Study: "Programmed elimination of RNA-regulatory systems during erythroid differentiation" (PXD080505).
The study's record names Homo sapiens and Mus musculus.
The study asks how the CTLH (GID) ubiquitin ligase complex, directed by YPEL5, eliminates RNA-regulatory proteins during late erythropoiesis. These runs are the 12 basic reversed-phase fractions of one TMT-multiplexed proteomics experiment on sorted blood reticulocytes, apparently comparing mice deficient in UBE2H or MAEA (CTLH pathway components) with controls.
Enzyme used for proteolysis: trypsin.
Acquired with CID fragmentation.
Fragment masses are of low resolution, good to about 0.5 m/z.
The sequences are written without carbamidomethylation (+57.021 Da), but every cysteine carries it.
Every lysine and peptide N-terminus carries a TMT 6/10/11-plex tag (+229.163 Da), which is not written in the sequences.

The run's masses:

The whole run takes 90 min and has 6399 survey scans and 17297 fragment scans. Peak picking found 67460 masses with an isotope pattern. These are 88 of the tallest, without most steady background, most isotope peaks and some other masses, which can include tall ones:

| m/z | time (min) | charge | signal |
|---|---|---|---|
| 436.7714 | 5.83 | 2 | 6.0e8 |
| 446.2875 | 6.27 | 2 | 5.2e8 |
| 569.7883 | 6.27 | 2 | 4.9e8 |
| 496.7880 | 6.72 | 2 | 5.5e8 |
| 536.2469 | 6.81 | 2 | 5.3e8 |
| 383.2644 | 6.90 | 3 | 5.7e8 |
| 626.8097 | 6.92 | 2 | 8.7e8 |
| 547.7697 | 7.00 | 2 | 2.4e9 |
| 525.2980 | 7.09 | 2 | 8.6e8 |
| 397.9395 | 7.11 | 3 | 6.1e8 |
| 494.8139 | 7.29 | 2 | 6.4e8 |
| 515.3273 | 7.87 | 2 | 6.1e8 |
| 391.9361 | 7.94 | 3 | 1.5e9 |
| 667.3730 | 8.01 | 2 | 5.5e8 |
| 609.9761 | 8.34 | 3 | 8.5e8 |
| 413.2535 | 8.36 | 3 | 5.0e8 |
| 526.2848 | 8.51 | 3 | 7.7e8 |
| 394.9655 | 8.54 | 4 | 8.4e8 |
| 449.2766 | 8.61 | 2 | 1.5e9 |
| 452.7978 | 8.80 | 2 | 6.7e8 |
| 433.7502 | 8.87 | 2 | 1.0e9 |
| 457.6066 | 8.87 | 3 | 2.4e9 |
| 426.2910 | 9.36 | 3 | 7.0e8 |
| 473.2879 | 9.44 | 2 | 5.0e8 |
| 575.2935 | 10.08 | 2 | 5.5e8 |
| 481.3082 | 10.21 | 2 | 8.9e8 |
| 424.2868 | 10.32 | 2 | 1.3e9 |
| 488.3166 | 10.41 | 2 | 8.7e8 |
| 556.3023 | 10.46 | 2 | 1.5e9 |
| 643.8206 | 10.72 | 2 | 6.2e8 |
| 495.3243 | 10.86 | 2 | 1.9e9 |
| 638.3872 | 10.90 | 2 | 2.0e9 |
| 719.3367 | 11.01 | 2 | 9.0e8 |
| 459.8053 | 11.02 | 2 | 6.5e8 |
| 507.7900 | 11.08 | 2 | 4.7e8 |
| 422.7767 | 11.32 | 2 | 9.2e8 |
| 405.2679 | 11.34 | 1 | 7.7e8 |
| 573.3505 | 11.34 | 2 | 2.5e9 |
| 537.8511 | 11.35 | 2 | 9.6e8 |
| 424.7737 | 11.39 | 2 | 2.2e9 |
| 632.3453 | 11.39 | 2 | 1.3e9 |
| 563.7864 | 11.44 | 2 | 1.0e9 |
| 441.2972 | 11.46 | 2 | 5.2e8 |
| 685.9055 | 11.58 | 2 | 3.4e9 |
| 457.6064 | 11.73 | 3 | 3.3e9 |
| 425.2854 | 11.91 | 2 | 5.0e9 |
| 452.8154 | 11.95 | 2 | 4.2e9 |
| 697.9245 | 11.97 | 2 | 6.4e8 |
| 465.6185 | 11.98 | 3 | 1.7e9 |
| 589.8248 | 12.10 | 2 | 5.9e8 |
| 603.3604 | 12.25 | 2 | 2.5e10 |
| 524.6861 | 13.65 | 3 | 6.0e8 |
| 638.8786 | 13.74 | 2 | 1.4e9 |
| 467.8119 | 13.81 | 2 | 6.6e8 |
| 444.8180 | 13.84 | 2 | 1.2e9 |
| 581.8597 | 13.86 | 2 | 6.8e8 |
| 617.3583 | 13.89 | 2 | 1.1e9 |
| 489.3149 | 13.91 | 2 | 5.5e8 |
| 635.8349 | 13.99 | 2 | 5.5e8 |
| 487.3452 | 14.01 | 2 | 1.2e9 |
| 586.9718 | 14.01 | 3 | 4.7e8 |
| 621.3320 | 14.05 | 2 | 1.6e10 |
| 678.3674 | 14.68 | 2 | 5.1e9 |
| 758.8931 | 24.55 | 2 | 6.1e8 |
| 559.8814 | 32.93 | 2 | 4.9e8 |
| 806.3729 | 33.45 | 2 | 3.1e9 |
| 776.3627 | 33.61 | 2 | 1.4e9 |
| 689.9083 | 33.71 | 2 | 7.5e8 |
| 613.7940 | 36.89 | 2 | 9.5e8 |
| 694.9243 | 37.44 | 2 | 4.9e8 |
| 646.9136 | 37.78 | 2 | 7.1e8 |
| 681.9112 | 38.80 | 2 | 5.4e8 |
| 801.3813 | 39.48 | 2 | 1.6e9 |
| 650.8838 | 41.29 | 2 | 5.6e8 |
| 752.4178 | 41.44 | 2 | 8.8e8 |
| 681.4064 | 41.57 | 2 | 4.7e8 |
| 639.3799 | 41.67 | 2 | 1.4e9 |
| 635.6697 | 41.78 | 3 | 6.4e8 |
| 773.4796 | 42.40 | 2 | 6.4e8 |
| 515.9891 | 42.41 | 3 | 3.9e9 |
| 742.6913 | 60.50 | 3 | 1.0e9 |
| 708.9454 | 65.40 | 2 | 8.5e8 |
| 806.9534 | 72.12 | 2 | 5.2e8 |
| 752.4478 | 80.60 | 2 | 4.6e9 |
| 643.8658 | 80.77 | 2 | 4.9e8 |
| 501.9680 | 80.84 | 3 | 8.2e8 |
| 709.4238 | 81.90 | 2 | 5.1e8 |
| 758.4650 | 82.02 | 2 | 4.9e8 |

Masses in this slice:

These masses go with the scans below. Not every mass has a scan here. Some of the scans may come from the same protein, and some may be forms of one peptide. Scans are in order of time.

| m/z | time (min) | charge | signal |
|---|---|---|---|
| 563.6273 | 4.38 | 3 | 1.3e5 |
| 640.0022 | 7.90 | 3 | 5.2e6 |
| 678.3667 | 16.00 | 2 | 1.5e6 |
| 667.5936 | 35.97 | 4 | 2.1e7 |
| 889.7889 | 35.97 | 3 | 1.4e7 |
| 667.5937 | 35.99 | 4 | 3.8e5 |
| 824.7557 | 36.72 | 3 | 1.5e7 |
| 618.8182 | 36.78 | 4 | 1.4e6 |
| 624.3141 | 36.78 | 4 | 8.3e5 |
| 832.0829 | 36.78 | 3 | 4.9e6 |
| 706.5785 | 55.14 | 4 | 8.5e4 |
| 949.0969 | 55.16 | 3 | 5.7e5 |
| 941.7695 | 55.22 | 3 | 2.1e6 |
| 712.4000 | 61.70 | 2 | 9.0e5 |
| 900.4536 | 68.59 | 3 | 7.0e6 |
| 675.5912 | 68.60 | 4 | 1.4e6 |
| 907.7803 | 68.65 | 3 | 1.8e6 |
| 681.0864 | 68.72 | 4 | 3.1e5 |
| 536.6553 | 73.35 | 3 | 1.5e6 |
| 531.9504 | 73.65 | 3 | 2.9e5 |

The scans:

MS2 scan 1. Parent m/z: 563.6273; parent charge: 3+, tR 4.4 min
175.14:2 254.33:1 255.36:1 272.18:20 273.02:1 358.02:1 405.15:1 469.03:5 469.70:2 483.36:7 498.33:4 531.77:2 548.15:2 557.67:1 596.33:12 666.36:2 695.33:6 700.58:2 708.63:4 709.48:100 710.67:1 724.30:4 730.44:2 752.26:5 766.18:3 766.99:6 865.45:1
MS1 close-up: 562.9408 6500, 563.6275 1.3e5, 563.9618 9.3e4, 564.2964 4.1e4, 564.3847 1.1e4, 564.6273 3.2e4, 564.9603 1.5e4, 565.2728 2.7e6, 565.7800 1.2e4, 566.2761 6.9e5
Best hit: QHQEGRPEPEPR
Confidence: firm
Competing matches: n/a
Source protein: PH domain leucine-rich repeat-containing protein phosphatase 2 (Phlpp2, Q8BXA7)
Identified fragments:
y2: 272.18
y8^2: 469.03
b6^2: 483.36
y4: 498.33
b7^2: 531.77
b8^2: 596.33
y11^2: 666.36
b10^2: 709.48
y6: 724.30
b4: 752.26

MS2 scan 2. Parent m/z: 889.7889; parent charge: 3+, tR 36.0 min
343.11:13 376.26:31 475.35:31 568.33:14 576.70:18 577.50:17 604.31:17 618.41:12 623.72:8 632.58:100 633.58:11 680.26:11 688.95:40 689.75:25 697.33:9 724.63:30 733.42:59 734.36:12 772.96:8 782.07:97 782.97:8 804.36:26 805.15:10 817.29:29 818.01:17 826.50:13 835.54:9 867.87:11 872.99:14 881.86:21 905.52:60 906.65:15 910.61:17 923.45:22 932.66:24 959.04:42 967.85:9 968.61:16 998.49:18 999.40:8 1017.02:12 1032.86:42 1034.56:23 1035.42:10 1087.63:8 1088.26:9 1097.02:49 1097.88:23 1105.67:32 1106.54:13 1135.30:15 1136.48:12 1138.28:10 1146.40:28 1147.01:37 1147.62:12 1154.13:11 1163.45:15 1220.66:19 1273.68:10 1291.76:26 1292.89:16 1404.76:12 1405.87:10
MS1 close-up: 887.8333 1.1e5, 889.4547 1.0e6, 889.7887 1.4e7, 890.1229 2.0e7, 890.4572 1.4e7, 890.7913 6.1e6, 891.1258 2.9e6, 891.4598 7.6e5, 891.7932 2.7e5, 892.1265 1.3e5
Best hit: LPQEEGDHQIADAETAEEVK
Confidence: firm
Competing matches: n/a
Source protein: Condensin complex subunit 1 (Ncapd2, Q8K2Z4)
Identified fragments:
b1: 343.11
y1: 376.26
y2: 475.35
b3: 568.33
y3: 604.31
b9^2: 632.58
b10^2: 688.95
b4: 697.33
b11^2: 724.63
y4: 733.42
y4 13C: 734.36
b12-H2O^2: 772.96
b12^2: 782.07
y5: 804.36
b13^2: 817.29
b5: 826.50
y13^2: 835.54
b14-H2O^2: 872.99
b14^2: 881.86
y6: 905.52
y6 13C: 906.65
b15-H2O^2: 923.45
b15^2: 932.66
b16-H2O^2: 959.04
b16^2: 967.85
b7: 998.49
b7 13C: 999.40
b17^2: 1032.86
y7: 1034.56
y7 13C: 1035.42
y8-H2O: 1087.63
b18^2: 1097.02
y8: 1105.67
y8 13C: 1106.54
b19^2: 1147.01
y9: 1220.66
y10-H2O: 1273.68
y10: 1291.76
y10 13C: 1292.89
y11: 1404.76
y11 13C: 1405.87

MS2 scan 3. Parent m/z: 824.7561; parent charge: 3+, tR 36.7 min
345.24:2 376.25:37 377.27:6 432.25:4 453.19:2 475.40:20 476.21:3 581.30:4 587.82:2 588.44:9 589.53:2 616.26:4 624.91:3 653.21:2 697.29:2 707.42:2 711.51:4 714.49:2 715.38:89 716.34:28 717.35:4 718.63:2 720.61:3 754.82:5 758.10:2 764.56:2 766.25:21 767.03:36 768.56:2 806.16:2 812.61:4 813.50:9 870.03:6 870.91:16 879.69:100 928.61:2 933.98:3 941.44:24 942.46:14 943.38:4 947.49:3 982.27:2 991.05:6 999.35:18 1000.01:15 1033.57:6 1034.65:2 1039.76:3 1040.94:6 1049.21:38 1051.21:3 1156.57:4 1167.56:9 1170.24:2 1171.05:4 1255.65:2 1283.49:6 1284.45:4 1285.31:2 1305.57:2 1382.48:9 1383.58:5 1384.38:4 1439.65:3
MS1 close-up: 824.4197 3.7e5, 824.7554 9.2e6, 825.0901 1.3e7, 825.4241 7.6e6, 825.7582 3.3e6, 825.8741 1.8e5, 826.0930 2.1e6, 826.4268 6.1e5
Best hit: DSPSVPEPEGSQSNDELVK
Confidence: firm
Competing matches: n/a
Source protein: Condensin complex subunit 1 (Ncapd2, Q8K2Z4)
Identified fragments:
b1: 345.24
y1: 376.25
y1 13C: 377.27
b2: 432.25
y2: 475.40
y2 13C: 476.21
y8^2: 581.30
y3: 588.44
y3 13C: 589.53
b4: 616.26
y9^2: 624.91
b5-H2O: 697.29
b5: 715.38
b5 13C: 716.34
b13-H2O^2: 754.82
y12^2: 766.25
y14-NH3^2 or y14-H2O^2: 870.91
y14^2: 879.69
y6-H2O: 928.61
b16-H2O^2: 933.98
b7: 941.44
b7 13C: 942.46
b17^2: 999.35
y7: 1033.57
y7 13C: 1034.65
b18^2: 1049.21
b9: 1167.56
b12: 1439.65

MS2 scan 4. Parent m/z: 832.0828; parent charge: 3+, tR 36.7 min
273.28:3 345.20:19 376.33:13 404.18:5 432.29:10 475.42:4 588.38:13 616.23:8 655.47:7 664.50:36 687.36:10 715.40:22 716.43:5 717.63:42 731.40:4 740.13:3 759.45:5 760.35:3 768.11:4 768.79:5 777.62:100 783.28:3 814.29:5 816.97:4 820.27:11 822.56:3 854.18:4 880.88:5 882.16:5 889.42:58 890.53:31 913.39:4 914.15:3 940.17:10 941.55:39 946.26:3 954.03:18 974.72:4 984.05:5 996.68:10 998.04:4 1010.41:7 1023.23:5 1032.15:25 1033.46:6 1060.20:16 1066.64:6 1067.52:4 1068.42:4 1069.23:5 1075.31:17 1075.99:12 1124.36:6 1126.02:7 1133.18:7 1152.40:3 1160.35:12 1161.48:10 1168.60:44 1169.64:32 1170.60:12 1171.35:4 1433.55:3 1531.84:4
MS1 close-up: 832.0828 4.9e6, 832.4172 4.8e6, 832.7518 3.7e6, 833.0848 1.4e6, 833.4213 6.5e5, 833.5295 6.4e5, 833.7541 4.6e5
Against scan 3, this peptide measures about 21.98 Da heavier. Shared peaks include scan 3's b1, b2, b5, b7, y1, y2 and y7. Shifted by that mass, divided by the ion's charge: that scan's b17^2 to 1010.41, b18^2 to 1060.20, y12^2 to 777.62.
Best hit: DSPSVPEPEGSQSNDELVK, carrying a sodium ion in place of a proton (+21.982 Da) at an undetermined site
Confidence: good
Competing matches: n/a
Source protein: Condensin complex subunit 1 (Ncapd2, Q8K2Z4)
Identified fragments:
b1: 345.20
y1: 376.33
a2: 404.18
b2: 432.29
y2: 475.42
y3 or a4: 588.38
a5: 687.36
b5: 715.40
b5 13C: 716.43
y4: 717.63
b12^2: 731.40
y12^2: 777.62
b15^2: 889.42
y15^2: 940.17
b7: 941.55
b16^2: 954.03
b17^2: 1010.41
y17-H2O^2: 1023.23
y17^2: 1032.15
y7: 1033.46
b18^2: 1060.20
y18-H2O^2: 1066.64
y18^2: 1075.31

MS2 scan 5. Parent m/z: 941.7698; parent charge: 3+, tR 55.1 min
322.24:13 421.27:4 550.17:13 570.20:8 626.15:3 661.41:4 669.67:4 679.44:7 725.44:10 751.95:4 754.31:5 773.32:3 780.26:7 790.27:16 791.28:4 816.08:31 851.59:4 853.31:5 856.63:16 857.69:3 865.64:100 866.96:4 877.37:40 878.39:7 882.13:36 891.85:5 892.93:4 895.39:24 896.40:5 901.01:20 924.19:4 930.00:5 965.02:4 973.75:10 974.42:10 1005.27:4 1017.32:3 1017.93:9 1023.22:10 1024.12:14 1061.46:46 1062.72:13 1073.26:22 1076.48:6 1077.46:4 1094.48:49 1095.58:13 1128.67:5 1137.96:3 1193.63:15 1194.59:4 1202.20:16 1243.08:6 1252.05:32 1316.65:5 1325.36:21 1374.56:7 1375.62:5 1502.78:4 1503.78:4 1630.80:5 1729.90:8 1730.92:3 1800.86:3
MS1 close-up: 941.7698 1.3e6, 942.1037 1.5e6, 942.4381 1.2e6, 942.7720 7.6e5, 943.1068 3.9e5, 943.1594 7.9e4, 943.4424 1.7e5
Best hit: VGCDESPSPSEQQVAQDTEEVFR
Confidence: firm
Competing matches: n/a
Source protein: Bcl-2 homologous antagonist/killer (Bak1, O08734)
Identified fragments:
y2: 322.24
y3: 421.27
y4: 550.17
y12^2: 725.44
b12^2: 751.95
y6: 780.26
b5: 790.27
b5 13C: 791.28
b13^2: 816.08
b14-H2O^2: 856.63
b14^2: 865.64
b6: 877.37
y15^2: 882.13
b15-H2O^2: 891.85
y7: 895.39
y7 13C: 896.40
b15^2: 901.01
y17^2: 973.75
b7: 974.42
y18^2: 1017.93
b8: 1061.46
b18^2 or y19-H2O^2: 1073.26
y9-H2O: 1076.48
y9: 1094.48
y9 13C: 1095.58
b19-H2O^2: 1128.67
y10: 1193.63
y10 13C: 1194.59
b20^2: 1202.20
b21^2: 1252.05
b22^2: 1325.36
b11: 1374.56
b11 13C: 1375.62
b12: 1502.78
b12 13C: 1503.78
b13: 1630.80
b14: 1729.90
b14 13C: 1730.92
b15: 1800.86

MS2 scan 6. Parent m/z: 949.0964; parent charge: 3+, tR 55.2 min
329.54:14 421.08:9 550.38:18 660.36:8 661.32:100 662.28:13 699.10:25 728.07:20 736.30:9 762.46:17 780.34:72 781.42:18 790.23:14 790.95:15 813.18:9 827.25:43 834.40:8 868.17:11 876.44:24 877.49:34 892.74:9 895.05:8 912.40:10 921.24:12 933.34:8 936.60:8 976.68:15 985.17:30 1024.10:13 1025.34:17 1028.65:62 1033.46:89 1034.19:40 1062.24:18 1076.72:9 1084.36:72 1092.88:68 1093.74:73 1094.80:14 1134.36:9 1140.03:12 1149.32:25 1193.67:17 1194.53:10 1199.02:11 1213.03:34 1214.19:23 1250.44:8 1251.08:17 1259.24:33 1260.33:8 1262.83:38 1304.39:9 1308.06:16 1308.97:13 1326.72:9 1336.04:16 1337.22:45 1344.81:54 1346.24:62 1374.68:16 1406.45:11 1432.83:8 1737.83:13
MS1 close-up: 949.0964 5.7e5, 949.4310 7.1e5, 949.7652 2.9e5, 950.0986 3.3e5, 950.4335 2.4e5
Best hit: unknown

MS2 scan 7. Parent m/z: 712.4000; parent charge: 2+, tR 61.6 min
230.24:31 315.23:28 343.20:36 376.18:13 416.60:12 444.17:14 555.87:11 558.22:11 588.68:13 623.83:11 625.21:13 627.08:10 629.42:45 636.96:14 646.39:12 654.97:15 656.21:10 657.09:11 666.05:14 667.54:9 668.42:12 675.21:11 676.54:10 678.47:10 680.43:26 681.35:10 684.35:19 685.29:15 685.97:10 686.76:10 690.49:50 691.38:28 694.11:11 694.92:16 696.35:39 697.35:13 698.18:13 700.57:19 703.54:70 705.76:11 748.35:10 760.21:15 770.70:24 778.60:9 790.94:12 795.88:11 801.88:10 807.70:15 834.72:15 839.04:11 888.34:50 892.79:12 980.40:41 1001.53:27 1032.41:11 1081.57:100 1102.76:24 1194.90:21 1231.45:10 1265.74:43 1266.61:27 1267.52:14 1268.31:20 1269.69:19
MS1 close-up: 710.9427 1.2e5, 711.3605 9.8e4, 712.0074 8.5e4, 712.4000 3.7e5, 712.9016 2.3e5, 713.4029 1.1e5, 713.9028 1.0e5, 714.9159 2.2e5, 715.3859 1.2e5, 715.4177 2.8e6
Best hit: LTGGAMQLTFR
Confidence: firm
Competing matches: n/a
Source protein: MKIAA4127 protein (Bltp3a, Q570Z6)
Identified fragments:
a1: 315.23
b1: 343.20
b2: 444.17
b4: 558.22
b5: 629.42
precursor-H2O^2: 703.54
b6: 760.21
b7: 888.34
y9: 980.40
b8: 1001.53
y10: 1081.57
b9: 1102.76

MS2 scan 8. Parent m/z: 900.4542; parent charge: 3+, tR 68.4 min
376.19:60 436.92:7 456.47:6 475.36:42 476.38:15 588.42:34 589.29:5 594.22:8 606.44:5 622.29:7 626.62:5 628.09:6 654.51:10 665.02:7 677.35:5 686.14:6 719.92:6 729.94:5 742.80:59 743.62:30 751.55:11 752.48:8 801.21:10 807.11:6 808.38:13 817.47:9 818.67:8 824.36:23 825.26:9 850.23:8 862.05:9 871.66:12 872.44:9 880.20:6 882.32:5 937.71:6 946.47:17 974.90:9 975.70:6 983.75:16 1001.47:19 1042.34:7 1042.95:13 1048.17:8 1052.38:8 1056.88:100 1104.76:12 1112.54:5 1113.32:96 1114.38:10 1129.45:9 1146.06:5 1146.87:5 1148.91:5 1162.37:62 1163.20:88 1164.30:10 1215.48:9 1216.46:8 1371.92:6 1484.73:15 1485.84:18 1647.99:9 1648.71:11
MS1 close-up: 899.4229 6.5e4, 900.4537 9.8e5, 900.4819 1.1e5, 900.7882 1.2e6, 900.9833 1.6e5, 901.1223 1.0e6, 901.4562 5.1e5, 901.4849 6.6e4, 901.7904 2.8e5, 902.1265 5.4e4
Best hit: TCFYAEQGGQIYDEGYLVK
Confidence: firm
Competing matches: n/a
Source protein: Alanine--tRNA ligase, cytoplasmic (Aars1, Q8BGQ7)
Identified fragments:
y1: 376.19
y2: 475.36
y2 13C: 476.38
y3: 588.42
y3 13C: 589.29
b9^2: 622.29
y9^2: 665.02
b10-H2O^2: 677.35
y10-H2O^2: 719.92
b11^2: 742.80
y4: 751.55
y5: 808.38
b12^2: 824.36
y13^2: 850.23
b14^2: 946.47
b15^2: 974.90
b6: 1001.47
b16^2: 1056.88
b7-NH3: 1112.54
b17^2: 1113.32
b7: 1129.45
b18^2: 1162.37
b11: 1484.73

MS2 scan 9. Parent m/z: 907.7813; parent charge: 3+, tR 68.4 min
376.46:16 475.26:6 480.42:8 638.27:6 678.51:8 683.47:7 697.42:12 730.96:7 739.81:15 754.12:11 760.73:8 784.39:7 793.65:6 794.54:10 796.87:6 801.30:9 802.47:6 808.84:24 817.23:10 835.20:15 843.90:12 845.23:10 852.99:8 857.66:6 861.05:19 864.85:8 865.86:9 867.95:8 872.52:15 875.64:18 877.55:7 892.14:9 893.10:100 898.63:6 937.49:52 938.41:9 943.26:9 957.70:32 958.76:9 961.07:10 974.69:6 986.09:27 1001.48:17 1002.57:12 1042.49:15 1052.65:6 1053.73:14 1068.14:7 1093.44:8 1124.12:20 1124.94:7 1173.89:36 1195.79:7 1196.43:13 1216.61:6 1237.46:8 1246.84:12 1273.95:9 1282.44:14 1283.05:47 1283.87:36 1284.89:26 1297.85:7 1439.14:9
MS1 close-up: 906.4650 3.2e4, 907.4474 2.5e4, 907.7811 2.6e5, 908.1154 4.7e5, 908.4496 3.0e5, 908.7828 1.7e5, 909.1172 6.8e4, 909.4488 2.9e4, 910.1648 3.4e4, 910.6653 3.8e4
Relative to scan 8, the neutral mass is about 21.98 Da heavier. Recurring here: scan 8's b6, y2 and y5. Moved by the same mass, divided by the ion's charge: scan 8's b14^2 to 957.70, b15^2 to 986.09, b17^2 to 1124.12, y13^2 to 861.05.
Best hit: TCFYAEQGGQIYDEGYLVK, carrying a sodium ion in place of a proton (+21.982 Da) at an undetermined site
Confidence: good
Competing matches: n/a
Source protein: Alanine--tRNA ligase, cytoplasmic (Aars1, Q8BGQ7)
Identified fragments:
y1 or y4^2: 376.46
y2: 475.26
b3: 638.27
y10-H2O^2: 730.96
y10^2: 739.81
y12^2: 796.87
b4: 801.30
b4 13C: 802.47
y5: 808.84
y13^2: 861.05
b5: 872.52
b13^2: 893.10
y6: 937.49
y6 13C: 938.41
b14^2: 957.70
y15^2: 961.07
b15^2: 986.09
b6: 1001.48
b6 13C: 1002.57
y16^2: 1042.49
b17^2: 1124.12
b18^2: 1173.89
y18^2: 1196.43

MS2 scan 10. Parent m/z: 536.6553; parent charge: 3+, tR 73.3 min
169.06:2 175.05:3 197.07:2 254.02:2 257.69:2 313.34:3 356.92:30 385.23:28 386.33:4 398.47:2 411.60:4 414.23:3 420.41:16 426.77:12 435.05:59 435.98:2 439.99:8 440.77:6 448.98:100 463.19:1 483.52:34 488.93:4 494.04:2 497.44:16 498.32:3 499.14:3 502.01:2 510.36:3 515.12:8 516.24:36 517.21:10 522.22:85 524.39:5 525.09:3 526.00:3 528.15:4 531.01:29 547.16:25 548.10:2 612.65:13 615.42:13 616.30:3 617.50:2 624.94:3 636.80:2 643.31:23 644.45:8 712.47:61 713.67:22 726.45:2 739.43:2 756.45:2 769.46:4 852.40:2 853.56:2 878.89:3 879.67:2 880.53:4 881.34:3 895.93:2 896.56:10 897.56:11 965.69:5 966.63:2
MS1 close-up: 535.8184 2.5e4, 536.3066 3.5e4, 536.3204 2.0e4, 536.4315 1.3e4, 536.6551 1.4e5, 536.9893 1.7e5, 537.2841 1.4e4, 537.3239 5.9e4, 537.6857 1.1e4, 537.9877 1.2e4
Best hit: LATQLT[-18.0106]GPVMPIR
Confidence: good
Competing matches: n/a
Source protein: Large ribosomal subunit protein eL13 (Rpl13, P47963)
Identified fragments:
y1: 175.05
y6^2: 356.92
y3 or y7^2: 385.23
b2: 414.23
b6^2: 420.41
y8^2: 426.77
b7^2: 448.98
y9^2: 483.52
b8^2 or b3-H2O: 497.44
b3: 515.12
y4: 516.24
y4 13C: 517.21
precursor-H2O^3: 531.01
b9^2 or y10^2: 547.16
b10^2: 612.65
y5: 615.42
y5 13C: 616.30
b4: 643.31
b4 13C: 644.45
y6: 712.47
y6 13C: 713.67
y7: 769.46
b7: 896.56

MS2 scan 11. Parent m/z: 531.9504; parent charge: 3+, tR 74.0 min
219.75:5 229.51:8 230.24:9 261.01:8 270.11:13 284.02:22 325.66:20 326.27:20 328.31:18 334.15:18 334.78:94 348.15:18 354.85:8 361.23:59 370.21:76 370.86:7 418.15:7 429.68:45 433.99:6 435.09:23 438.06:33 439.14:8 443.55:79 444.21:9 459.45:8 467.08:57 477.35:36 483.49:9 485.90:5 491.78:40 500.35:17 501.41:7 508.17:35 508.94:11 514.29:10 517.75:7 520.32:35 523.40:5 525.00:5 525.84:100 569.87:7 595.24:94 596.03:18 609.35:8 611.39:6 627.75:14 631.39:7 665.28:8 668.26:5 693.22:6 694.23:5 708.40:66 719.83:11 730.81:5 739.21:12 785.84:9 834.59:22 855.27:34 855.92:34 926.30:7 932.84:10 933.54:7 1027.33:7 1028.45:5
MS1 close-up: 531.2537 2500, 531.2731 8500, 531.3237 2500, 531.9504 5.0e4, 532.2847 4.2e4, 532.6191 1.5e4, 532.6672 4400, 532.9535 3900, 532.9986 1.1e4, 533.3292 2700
Best hit: AHETAFLSWFR
Confidence: firm
Competing matches: n/a
Source protein: Transmembrane protein 160 (Tmem160, Q9D938)
Identified fragments:
b2^2: 219.75
b3^2: 284.02
b4^2: 334.78
y5^2: 354.85
b5-H2O^2: 361.23
b5^2: 370.21
b2: 438.06
b2 13C: 439.14
b6^2: 443.55
b7^2: 500.35
y3: 508.17
y8^2: 514.29
precursor-H2O^3: 525.84
y9-H2O^2: 569.87
y4: 595.24
b9-H2O^2: 627.75
b4: 668.26
y5: 708.40
b5: 739.21
y6: 855.27
y7: 926.30
y8: 1027.33
y8 13C: 1028.45

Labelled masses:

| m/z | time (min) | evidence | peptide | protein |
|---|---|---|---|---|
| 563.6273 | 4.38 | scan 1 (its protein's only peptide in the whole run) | QHQEGRPEPEPR | Phlpp2 (rests on one peptide) |
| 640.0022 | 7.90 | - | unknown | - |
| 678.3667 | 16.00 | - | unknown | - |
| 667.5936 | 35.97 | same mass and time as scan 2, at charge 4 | LPQEEGDHQIADAETAEEVK | Ncapd2 |
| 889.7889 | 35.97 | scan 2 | LPQEEGDHQIADAETAEEVK | Ncapd2 |
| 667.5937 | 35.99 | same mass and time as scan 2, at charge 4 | LPQEEGDHQIADAETAEEVK | Ncapd2 |
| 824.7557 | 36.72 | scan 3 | DSPSVPEPEGSQSNDELVK | Ncapd2 |
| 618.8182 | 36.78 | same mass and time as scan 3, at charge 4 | DSPSVPEPEGSQSNDELVK | Ncapd2 |
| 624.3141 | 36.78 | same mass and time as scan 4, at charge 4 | DSPSVPEPEGSQSNDELVK and a sodium ion in place of a proton (+21.982 Da), position not fixed by the fragments | Ncapd2 |
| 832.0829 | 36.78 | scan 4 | DSPSVPEPEGSQSNDELVK, carrying a sodium ion in place of a proton (+21.982 Da) at an undetermined site | Ncapd2 |
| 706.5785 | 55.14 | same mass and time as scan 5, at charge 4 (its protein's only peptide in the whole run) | VGCDESPSPSEQQVAQDTEEVFR | Bak1 (rests on one peptide) |
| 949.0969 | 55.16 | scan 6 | unknown | - |
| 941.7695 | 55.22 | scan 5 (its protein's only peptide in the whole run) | VGCDESPSPSEQQVAQDTEEVFR | Bak1 (rests on one peptide) |
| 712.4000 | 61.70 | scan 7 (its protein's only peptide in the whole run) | LTGGAMQLTFR | Bltp3a (rests on one peptide) |
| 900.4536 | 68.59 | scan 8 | TCFYAEQGGQIYDEGYLVK | Aars1 |
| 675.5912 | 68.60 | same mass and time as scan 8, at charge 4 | TCFYAEQGGQIYDEGYLVK | Aars1 |
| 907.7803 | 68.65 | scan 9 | TCFYAEQGGQIYDEGYLVK + a sodium ion in place of a proton (+21.982 Da) (site open) | Aars1 |
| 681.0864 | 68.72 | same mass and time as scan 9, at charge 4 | TCFYAEQGGQIYDEGYLVK and a sodium ion in place of a proton (+21.982 Da), position not fixed by the fragments | Aars1 |
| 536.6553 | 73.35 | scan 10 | LATQLT[-18.0106]GPVMPIR | Rpl13 |
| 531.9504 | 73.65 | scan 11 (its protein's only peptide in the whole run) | AHETAFLSWFR | Tmem160 (rests on one peptide) |

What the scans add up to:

- Scans 2, 3 and 4: 2 peptides of Condensin complex subunit 1 (Ncapd2, Q8K2Z4). These scans cover residues 496-515 and 588-606 of its 1392 residues.